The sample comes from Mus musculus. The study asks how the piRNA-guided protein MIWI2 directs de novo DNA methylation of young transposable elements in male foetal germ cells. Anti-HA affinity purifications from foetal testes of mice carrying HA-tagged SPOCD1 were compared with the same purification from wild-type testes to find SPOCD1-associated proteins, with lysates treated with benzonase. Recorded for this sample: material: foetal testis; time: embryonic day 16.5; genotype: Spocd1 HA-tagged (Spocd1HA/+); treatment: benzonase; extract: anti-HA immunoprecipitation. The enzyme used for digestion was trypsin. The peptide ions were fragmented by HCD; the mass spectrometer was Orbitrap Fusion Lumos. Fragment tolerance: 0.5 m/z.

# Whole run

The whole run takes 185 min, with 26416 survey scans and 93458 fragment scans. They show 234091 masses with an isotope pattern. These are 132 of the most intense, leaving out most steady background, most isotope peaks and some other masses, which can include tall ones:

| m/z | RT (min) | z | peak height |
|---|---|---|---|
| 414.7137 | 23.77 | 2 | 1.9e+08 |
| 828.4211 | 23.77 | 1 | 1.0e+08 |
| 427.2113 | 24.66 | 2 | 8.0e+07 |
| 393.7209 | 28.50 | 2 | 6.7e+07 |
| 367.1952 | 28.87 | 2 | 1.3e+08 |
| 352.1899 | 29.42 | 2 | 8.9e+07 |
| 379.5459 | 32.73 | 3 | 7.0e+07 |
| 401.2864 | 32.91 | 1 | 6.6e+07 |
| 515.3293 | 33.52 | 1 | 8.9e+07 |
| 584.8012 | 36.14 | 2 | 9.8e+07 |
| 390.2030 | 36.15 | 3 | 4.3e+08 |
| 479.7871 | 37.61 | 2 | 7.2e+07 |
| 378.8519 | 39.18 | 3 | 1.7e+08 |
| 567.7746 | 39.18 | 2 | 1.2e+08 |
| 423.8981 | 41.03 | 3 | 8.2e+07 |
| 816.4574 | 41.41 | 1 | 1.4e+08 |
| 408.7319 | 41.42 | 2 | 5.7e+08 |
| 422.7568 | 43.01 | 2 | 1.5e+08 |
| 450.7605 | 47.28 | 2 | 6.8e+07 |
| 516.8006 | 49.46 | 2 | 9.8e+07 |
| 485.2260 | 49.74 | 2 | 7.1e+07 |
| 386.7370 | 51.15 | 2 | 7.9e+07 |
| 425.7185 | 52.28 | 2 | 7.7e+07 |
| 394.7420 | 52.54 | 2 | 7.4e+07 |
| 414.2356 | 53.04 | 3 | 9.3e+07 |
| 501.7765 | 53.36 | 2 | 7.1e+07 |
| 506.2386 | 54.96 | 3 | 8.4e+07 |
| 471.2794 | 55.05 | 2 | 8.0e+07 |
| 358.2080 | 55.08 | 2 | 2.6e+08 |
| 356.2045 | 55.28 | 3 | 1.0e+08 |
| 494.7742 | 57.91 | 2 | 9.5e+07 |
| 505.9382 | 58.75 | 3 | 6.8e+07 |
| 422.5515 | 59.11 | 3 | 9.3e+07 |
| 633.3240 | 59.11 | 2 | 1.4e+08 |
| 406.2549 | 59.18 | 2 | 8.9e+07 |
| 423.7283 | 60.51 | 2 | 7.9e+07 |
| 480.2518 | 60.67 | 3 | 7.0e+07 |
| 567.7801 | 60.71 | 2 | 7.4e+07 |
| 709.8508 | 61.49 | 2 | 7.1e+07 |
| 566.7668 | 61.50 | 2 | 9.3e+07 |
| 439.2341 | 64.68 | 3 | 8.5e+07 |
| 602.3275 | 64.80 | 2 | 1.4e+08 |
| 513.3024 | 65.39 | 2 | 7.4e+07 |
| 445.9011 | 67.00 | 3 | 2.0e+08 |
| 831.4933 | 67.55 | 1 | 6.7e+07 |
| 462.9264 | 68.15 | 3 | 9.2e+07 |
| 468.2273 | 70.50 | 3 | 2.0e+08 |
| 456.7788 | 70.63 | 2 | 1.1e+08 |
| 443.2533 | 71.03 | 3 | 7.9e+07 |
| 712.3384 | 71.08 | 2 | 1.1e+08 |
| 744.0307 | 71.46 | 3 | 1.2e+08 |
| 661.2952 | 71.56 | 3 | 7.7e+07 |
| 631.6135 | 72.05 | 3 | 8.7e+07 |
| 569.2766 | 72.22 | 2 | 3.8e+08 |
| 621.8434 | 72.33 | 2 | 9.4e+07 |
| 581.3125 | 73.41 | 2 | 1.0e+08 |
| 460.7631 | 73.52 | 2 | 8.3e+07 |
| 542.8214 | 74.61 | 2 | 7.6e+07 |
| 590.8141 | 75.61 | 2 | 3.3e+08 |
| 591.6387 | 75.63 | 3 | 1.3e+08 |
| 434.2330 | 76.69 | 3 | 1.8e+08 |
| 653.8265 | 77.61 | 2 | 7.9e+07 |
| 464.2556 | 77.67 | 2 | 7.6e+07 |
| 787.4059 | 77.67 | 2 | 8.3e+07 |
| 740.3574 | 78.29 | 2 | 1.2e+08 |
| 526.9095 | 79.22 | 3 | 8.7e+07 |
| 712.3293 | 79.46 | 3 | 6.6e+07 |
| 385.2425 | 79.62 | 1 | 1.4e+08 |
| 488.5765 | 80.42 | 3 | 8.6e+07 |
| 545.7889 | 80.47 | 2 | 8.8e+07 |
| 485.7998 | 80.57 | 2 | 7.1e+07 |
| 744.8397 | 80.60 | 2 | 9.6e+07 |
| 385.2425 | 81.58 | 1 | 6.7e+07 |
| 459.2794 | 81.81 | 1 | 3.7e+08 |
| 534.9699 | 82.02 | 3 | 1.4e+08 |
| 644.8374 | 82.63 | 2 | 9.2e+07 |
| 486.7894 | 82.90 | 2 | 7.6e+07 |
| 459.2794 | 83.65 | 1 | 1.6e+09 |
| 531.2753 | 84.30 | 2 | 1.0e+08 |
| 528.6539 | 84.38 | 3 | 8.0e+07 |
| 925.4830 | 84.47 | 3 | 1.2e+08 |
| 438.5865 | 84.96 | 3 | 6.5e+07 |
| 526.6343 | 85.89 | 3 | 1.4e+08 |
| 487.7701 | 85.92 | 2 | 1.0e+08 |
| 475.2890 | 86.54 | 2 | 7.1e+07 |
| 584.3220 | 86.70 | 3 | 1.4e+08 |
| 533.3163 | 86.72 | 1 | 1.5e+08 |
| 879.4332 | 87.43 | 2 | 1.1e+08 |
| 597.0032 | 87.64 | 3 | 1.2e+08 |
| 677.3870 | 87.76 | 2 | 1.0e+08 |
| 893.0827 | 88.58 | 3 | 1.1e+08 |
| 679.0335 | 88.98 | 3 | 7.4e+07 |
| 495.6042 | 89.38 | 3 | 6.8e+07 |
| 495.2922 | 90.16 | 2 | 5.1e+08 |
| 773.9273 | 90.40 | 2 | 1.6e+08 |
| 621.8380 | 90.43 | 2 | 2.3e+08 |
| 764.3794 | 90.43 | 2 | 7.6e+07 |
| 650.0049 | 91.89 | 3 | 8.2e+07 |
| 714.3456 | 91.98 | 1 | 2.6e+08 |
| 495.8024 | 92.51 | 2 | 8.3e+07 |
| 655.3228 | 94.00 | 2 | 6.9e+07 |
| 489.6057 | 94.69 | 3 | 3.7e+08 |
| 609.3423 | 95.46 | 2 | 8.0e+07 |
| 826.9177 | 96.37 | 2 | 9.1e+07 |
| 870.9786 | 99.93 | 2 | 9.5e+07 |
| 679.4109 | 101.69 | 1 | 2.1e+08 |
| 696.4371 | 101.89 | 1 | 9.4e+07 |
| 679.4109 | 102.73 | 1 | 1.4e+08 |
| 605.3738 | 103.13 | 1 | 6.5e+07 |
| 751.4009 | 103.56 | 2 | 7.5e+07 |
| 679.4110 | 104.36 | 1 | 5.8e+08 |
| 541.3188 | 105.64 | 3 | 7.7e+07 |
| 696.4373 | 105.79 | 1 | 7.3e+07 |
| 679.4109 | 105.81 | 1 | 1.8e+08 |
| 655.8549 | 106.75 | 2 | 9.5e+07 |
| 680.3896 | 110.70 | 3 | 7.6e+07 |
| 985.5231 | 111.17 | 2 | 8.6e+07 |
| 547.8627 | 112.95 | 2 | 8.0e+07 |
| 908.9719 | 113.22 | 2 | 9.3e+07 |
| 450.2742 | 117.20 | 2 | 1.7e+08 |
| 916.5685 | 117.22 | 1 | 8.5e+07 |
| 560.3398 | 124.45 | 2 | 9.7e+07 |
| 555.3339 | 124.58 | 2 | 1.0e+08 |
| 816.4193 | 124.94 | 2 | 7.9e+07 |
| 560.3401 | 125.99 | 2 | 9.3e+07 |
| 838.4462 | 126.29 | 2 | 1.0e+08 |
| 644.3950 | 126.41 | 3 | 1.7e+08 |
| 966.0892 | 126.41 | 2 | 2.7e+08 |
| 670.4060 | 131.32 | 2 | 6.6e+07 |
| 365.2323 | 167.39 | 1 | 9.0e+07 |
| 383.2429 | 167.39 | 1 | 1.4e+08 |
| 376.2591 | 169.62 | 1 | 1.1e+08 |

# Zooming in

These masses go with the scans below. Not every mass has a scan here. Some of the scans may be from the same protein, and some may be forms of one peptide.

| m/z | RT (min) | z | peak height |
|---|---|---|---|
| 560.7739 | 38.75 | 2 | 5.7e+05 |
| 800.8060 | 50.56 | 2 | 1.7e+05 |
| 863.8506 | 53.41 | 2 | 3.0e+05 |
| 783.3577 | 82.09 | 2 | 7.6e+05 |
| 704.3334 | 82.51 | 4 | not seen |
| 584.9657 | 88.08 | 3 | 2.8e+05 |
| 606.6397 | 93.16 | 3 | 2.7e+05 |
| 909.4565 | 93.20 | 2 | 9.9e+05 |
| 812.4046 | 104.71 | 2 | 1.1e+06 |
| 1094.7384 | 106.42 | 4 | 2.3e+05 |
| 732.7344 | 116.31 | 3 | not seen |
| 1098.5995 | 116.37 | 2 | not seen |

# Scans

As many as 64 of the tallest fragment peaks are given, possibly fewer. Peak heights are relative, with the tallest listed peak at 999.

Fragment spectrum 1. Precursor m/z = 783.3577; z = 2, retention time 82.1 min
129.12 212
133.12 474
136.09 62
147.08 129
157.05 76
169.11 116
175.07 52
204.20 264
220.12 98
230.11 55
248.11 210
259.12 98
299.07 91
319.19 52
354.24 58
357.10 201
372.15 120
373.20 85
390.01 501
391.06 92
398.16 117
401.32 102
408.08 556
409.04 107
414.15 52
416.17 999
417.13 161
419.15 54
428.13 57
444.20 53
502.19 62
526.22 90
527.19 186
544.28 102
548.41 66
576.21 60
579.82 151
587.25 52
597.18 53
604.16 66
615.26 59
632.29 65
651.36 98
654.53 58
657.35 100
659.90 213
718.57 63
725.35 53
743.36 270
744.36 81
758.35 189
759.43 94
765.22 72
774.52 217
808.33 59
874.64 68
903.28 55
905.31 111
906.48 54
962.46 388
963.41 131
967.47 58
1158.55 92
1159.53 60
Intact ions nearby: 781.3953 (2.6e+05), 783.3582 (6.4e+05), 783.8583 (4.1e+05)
Fragment ions:
* 147.08 = y1
* 204.20 = y2
* 319.19 = y3
* 416.17 = y4
* 544.28 = y5
* 657.35 = y6
* 758.35 = y7
* 905.31 = y8
* 962.46 = y9
* 1158.55 = y11
* 579.82 = y11 2+
* 659.90 = y12 2+
* 248.11 = b2
* 408.08 = b3
* 604.16 = b5
* 808.33 = b7
* 129.12 = y1-H2O
* 398.16 = y4-H2O
* 526.22 = y5-H2O
* 527.19 = y5-NH3
* 444.20 = y8-H2O 2+
* 230.11 = b2-H2O
* 390.01 = b3-H2O
* 133.12 = a1
* 220.12 = a2
* 576.21 = a5
* 774.52 = parent-H2O 2+
* 391.06 = b3-H2O 13C
* 409.04 = b3 13C
* 417.13 = y4 13C
* 759.43 = y7 13C
* 906.48 = y8 13C
* 963.41 = y9 13C
* 1159.53 = y11 13C
Peptide call: C(cam)SC(cam)PVGFTLQPDGK - very strong
Protein: Signal peptide, CUB and EGF-like domain-containing protein 1 (Scube1, Q6NZL8)

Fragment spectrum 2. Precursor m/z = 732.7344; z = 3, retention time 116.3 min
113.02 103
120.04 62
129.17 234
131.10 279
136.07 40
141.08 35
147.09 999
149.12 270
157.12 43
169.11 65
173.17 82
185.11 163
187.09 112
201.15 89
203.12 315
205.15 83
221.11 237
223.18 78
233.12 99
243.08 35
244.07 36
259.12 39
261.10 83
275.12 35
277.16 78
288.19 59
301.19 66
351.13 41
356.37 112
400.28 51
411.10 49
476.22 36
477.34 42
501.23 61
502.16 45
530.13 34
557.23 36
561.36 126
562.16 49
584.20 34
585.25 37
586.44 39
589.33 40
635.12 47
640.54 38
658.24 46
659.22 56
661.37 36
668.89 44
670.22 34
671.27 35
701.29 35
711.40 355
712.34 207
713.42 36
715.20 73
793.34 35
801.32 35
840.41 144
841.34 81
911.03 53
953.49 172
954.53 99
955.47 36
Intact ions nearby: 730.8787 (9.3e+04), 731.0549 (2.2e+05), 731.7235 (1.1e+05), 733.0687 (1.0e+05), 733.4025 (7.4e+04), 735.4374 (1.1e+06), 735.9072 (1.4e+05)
Fragment ions:
* 147.09 = y1
* 244.07 = y2
* 301.19 = y3
* 400.28 = y4
* 501.23 = y5
* 711.40 = y7
* 356.37 = y7 2+
* 840.41 = y8
* 953.49 = y9
* 561.36 = y11 2+
* 261.10 = b2
* 131.10 = b2 2+
* 476.22 = b4
* 589.33 = b5
* 243.08 = b2-H2O
* 233.12 = a2
* 120.04 = imm(F)
* 712.34 = y7 13C
* 841.34 = y8 13C
* 954.53 = y9 13C
Peptide call: LFSQLVESGNPALEPLTVGPK - very strong
Protein: Gametogenetin-binding protein 2 (Ggnbp2, Q5SV77)

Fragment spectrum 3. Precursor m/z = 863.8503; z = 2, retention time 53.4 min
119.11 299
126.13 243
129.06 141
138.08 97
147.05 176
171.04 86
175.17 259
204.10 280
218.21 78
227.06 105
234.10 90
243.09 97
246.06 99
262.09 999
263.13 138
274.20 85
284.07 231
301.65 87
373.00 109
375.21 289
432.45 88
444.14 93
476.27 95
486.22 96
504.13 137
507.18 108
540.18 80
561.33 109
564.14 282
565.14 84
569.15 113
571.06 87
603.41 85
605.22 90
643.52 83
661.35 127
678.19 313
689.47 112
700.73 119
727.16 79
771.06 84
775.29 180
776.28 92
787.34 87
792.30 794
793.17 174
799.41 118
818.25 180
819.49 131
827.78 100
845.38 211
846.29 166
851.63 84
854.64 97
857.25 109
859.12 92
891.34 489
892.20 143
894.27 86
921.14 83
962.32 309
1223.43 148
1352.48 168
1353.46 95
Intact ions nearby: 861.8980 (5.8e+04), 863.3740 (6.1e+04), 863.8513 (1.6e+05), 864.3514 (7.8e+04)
Fragment ions:
* 175.17 = y1
* 507.18 = y4
* 564.14 = y5
* 678.19 = y6
* 792.30 = y7
* 891.34 = y8
* 962.32 = y9
* 1223.43 = y11
* 1352.48 = y12
* 262.09 = b2
* 375.21 = b3
* 504.13 = b4
* 605.22 = b5
* 486.22 = b4-H2O
* 818.25 = b7-H2O
* 234.10 = a2
* 565.14 = y5 13C
* 793.17 = y7 13C
* 892.20 = y8 13C
* 1353.46 = y12 13C
Peptide call: TC(cam)IETC(cam)AVNNGGC(cam)DR - very strong
Protein: a variant or close relative of Signal peptide, CUB and EGF-like domain-containing protein 1 (Scube1, Q6NZL8)

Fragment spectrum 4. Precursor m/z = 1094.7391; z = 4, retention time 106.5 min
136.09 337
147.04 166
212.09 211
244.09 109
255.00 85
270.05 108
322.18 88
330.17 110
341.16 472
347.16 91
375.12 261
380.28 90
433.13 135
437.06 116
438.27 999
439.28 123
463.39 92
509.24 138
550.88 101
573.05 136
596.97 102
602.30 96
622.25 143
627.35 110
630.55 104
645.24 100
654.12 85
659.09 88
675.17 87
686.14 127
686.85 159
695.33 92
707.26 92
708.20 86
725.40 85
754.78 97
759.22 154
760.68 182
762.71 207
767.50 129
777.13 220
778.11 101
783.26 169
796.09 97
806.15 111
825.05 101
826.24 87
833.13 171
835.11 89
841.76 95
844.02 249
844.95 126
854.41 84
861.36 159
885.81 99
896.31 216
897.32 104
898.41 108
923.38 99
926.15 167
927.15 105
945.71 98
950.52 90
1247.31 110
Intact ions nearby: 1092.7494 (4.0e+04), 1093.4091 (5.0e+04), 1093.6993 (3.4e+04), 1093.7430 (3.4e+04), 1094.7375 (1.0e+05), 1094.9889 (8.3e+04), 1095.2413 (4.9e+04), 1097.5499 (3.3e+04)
Fragment ions:
* 147.04 = y1
* 244.09 = y2
* 341.16 = y3
* 438.27 = y4
* 509.24 = y5
* 622.25 = y6
* 844.02 = y15 2+
* 707.26 = y19 3+
* 1247.31 = y22 2+
* 654.12 = b6
* 783.26 = b7
* 896.31 = b8
* 695.33 = b13 2+
* 380.28 = y7 2+ or b3
* 136.09 = imm(Y)
* 439.28 = y4 13C
* 897.32 = b8 13C
Peptide call: NQHC(cam)GGELGDYTGYIESPNYPGDYPANAEC(cam)VWHIAPPPK isolated at M+2 - strong
Protein: Signal peptide, CUB and EGF-like domain-containing protein 1 (Scube1, Q6NZL8)

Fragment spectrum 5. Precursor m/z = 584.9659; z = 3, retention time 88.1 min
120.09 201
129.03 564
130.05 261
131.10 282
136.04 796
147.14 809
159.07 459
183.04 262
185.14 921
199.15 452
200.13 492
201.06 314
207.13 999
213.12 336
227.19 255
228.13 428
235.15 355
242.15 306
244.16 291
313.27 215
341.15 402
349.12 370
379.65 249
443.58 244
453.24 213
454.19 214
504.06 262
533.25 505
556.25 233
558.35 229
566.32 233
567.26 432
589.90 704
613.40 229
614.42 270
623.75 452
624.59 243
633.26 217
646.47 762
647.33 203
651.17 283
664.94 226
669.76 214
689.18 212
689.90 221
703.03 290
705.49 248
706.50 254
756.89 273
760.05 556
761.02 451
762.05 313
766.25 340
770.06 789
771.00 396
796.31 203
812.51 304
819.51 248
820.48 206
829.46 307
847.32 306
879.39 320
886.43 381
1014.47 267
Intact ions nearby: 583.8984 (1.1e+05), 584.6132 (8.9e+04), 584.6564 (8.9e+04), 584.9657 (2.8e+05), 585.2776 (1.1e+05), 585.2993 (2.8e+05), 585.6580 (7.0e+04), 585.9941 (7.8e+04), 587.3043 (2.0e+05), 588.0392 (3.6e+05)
Fragment ions:
* 147.14 = y1
* 651.17 = y5
* 766.25 = y6
* 879.39 = y7
* 533.25 = y9 2+
* 589.90 = y10 2+
* 646.47 = y11 2+
* 703.03 = y12 2+
* 760.05 = y13 2+
* 235.15 = b2
* 349.12 = b3
* 129.03 = y1-H2O
* 633.26 = y5-H2O
* 558.35 = b5-NH3
* 207.13 = a2
* 136.04 = imm(Y)
Peptide call: AYNILIGELDC(cam)SKEK - very strong
Protein: Gametogenetin-binding protein 2 (Ggnbp2, Q5SV77)

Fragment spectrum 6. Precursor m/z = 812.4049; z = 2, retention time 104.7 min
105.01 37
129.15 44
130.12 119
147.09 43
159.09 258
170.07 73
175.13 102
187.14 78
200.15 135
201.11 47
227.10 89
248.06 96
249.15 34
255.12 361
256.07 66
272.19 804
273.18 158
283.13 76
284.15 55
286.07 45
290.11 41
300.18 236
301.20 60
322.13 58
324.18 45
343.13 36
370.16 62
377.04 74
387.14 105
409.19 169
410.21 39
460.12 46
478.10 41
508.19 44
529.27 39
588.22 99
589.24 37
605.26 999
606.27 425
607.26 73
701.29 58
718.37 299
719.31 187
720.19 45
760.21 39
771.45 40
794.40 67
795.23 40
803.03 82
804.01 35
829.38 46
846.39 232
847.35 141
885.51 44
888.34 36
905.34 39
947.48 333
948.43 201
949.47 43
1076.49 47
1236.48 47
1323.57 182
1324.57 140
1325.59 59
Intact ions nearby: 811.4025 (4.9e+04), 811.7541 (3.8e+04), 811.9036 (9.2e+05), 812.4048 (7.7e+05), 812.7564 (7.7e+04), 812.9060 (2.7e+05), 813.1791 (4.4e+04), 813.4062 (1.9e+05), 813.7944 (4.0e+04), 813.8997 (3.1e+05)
Fragment ions:
* 175.13 = y1
* 322.13 = y2
* 409.19 = y3
* 508.19 = y4
* 605.26 = y5
* 718.37 = y6
* 846.39 = y7
* 947.48 = y8
* 1076.49 = y9
* 1236.48 = y10
* 1323.57 = y11
* 300.18 = b2
* 387.14 = b3
* 905.34 = b7
* 588.22 = y5-NH3
* 701.29 = y6-NH3
* 829.38 = y7-NH3
* 283.13 = b2-NH3
* 370.16 = b3-NH3
* 529.27 = b4-H2O
* 760.21 = b6-NH3
* 888.34 = b7-NH3
* 272.19 = a2
* 803.03 = parent-H2O 2+
* 410.21 = y3 13C
* 589.24 = y5-NH3 13C
* 606.27 = y5 13C
* 847.35 = y7 13C
* 948.43 = y8 13C
* 1324.57 = y11 13C
Peptide call: WLSC(cam)ETQLPVSFR isolated at M+1 - strong
Protein: U5 small nuclear ribonucleoprotein 200 kDa helicase (Snrnp200, Q6P4T2)

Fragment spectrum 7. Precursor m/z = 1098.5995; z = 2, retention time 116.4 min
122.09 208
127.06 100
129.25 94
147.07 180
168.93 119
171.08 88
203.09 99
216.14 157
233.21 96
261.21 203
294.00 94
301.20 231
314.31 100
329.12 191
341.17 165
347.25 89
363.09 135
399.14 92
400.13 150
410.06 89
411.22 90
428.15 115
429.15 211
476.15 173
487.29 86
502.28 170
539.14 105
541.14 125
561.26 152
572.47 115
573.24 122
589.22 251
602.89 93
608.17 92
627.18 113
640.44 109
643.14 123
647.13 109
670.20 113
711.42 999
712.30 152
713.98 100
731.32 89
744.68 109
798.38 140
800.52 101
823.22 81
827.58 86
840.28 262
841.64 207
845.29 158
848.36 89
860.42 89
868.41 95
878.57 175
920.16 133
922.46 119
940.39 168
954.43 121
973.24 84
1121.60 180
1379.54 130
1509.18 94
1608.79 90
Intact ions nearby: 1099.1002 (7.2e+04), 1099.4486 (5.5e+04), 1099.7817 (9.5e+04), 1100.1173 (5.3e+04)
The same neutral mass as scan 2, in a different charge state and at about the same time. The peaks in common include scan 2's b2, b4, b5, y1, y3, y4, y7 and y8.
Fragment ions:
* 147.07 = y1
* 301.20 = y3
* 400.13 = y4
* 711.42 = y7
* 840.28 = y8
* 1121.60 = y11
* 647.13 = y13 2+
* 1379.54 = y14
* 261.21 = b2
* 476.15 = b4
* 589.22 = b5
* 670.20 = b6-H2O
* 800.52 = b7-NH3
* 233.21 = a2
* 561.26 = a5 or y11 2+
* 712.30 = y7 13C
Peptide call: LFSQLVESGNPALEPLTVGPK - very strong
Protein: Gametogenetin-binding protein 2 (Ggnbp2, Q5SV77)

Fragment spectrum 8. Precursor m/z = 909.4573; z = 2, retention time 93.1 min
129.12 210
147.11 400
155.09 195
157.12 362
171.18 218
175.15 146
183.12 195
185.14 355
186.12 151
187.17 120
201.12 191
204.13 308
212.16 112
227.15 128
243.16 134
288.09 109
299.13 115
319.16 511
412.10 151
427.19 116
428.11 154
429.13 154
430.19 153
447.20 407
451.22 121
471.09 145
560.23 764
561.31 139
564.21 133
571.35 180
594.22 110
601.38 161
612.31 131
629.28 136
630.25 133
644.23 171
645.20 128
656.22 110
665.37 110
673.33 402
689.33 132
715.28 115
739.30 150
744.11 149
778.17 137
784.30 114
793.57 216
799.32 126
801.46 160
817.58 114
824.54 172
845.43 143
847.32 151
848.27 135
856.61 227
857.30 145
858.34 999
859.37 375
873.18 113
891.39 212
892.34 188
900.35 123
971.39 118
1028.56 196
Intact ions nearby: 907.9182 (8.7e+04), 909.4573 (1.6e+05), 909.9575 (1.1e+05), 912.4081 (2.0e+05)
Fragment ions:
* 147.11 = y1
* 204.13 = y2
* 319.16 = y3
* 447.20 = y4
* 560.23 = y5
* 673.33 = y6
* 801.46 = y7
* 858.34 = y8
* 1028.56 = y10
* 817.58 = y16 2+
* 185.14 = b2
* 630.25 = b7
* 847.32 = b9
* 129.12 = y1-H2O
* 612.31 = b7-H2O
* 157.12 = a2
* 900.35 = parent-H2O 2+
* 561.31 = y5 13C
* 859.37 = y8 13C
Peptide call: ALEGTGTC(cam)GIGQILQDGK - very strong
Protein: Signal peptide, CUB and EGF-like domain-containing protein 1 (Scube1, Q6NZL8)

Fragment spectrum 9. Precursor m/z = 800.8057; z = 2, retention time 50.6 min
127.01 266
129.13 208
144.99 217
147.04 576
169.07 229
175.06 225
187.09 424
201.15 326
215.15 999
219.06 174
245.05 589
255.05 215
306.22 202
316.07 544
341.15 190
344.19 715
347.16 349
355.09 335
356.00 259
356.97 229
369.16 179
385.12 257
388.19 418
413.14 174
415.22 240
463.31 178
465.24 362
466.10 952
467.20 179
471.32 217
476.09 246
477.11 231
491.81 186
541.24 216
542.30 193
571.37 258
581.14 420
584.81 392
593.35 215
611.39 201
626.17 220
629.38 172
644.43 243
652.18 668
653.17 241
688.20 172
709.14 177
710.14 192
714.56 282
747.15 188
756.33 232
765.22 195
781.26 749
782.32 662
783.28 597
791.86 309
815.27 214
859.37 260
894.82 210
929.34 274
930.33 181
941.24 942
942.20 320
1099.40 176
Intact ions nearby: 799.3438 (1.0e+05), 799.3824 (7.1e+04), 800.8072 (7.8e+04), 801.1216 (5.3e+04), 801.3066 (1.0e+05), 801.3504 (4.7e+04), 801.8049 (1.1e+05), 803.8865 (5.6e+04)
Fragment ions:
* 175.06 = y1
* 306.22 = y2
* 466.10 = y3
* 581.14 = y4
* 652.18 = y5
* 781.26 = y6
* 941.24 = y7
* 471.32 = y7 2+
* 1099.40 = y9
* 629.38 = y11 2+
* 215.15 = b2
* 344.19 = b3
* 415.22 = b4
* 187.09 = a2
* 316.07 = a3
* 541.24 = b6-H2O or y9-H2O 2+
* 791.86 = parent-H2O 2+
* 467.20 = y3 13C
* 653.17 = y5 13C
* 942.20 = y7 13C
Peptide call: VDEASGTC(cam)EADC(cam)MR - very strong
Protein: Signal peptide, CUB and EGF-like domain-containing protein 1 (Scube1, Q6NZL8)

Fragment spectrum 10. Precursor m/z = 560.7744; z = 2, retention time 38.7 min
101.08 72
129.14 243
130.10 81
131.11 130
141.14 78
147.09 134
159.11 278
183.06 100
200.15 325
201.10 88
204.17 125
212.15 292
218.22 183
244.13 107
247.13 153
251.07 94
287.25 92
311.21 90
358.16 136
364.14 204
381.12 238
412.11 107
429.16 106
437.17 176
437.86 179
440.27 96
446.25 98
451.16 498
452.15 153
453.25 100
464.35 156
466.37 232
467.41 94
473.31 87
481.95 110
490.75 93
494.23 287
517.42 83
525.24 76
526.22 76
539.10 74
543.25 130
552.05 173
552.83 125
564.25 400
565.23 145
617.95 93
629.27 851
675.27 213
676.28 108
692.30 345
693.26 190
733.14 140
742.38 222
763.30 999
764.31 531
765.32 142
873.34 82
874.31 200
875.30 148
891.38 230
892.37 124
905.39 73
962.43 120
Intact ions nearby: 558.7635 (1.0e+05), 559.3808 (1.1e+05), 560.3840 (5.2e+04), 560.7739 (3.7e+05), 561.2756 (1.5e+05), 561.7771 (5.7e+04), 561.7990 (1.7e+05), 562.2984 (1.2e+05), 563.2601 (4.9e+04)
Fragment ions:
* 147.09 = y1
* 204.17 = y2
* 364.14 = y3
* 451.16 = y4
* 564.25 = y5
* 692.30 = y6
* 763.30 = y7
* 891.38 = y8
* 446.25 = y8 2+
* 962.43 = y9
* 481.95 = y9 2+
* 525.24 = y10 2+
* 159.11 = b2
* 358.16 = b4
* 429.16 = b5
* 129.14 = y1-H2O
* 675.27 = y6-NH3
* 141.14 = b2-H2O
* 212.15 = b3-H2O
* 412.11 = b5-NH3
* 539.10 = b6-H2O
* 131.11 = a2
* 452.15 = y4 13C
* 565.23 = y5 13C
* 676.28 = y6-NH3 13C
* 693.26 = y6 13C
* 764.31 = y7 13C
* 892.37 = y8 13C
Peptide call: ASAQAQLSC(cam)GK - very strong
Protein: Signal peptide, CUB and EGF-like domain-containing protein 1 (Scube1, Q6NZL8)

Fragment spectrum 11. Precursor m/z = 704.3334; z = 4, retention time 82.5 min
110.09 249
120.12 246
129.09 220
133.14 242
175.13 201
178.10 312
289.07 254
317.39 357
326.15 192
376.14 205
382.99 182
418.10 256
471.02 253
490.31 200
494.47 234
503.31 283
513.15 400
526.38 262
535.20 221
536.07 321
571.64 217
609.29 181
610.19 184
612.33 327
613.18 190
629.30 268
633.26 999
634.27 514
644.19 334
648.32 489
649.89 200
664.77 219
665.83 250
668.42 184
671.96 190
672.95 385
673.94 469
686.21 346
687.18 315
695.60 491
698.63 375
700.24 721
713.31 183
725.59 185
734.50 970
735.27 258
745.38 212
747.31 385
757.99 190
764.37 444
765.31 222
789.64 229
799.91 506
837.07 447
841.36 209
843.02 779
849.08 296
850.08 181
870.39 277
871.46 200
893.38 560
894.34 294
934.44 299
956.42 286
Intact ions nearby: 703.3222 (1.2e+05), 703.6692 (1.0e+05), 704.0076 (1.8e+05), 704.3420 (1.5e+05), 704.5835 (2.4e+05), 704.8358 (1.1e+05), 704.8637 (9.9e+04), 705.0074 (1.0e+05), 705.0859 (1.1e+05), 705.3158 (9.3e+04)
Fragment ions:
* 175.13 = y1
* 376.14 = y3
* 513.15 = y4
* 612.33 = y5
* 713.31 = y6
* 841.36 = y7
* 956.42 = y8
* 629.30 = y11 2+
* 686.21 = y12 2+
* 734.50 = y13 2+
* 849.08 = y15 2+
* 649.89 = y17 3+
* 799.91 = y21 3+
* 843.02 = y22 3+
* 289.07 = b2
* 418.10 = b3
* 668.42 = b5
* 503.31 = b8 2+
* 610.19 = b10 2+
* 837.07 = b14 2+
* 133.14 = a1
* 110.09 = imm(H)
Peptide call: C(cam)QEYSSLHLTQPLDSVDQTVHNSR - very strong
Protein: Ribosomal RNA-processing protein 8 (Rrp8, Q9DB85)

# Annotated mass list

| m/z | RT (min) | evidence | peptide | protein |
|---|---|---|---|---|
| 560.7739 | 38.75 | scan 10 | ASAQAQLSC(cam)GK | Scube1 |
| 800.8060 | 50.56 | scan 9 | VDEASGTC(cam)EADC(cam)MR | Scube1 |
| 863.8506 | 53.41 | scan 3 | TC(cam)IETC(cam)AVNNGGC(cam)DR | a variant or close relative of Scube1 |
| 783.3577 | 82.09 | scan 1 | C(cam)SC(cam)PVGFTLQPDGK | Scube1 |
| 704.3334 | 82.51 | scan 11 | C(cam)QEYSSLHLTQPLDSVDQTVHNSR | Rrp8 |
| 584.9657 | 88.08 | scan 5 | AYNILIGELDC(cam)SKEK | Ggnbp2 |
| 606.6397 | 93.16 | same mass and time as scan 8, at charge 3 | ALEGTGTC(cam)GIGQILQDGK | Scube1 |
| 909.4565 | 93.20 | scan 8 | ALEGTGTC(cam)GIGQILQDGK | Scube1 |
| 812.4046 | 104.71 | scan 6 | WLSC(cam)ETQLPVSFR isolated at M+1 | Snrnp200 |
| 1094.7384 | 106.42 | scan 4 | NQHC(cam)GGELGDYTGYIESPNYPGDYPANAEC(cam)VWHIAPPPK isolated at M+2 | Scube1 |
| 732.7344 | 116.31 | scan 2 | LFSQLVESGNPALEPLTVGPK | Ggnbp2 |
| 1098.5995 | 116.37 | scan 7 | LFSQLVESGNPALEPLTVGPK | Ggnbp2 |

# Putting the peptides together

- Scans 1, 3, 4, 8, 9 and 10: 6 peptides of Signal peptide, CUB and EGF-like domain-containing protein 1 (Scube1, Q6NZL8) or of its close relatives.
- Scans 2, 5 and 7: 2 peptides of Gametogenetin-binding protein 2 (Ggnbp2, Q5SV77). These scans cover residues 99-119 and 226-240 of its 696 residues.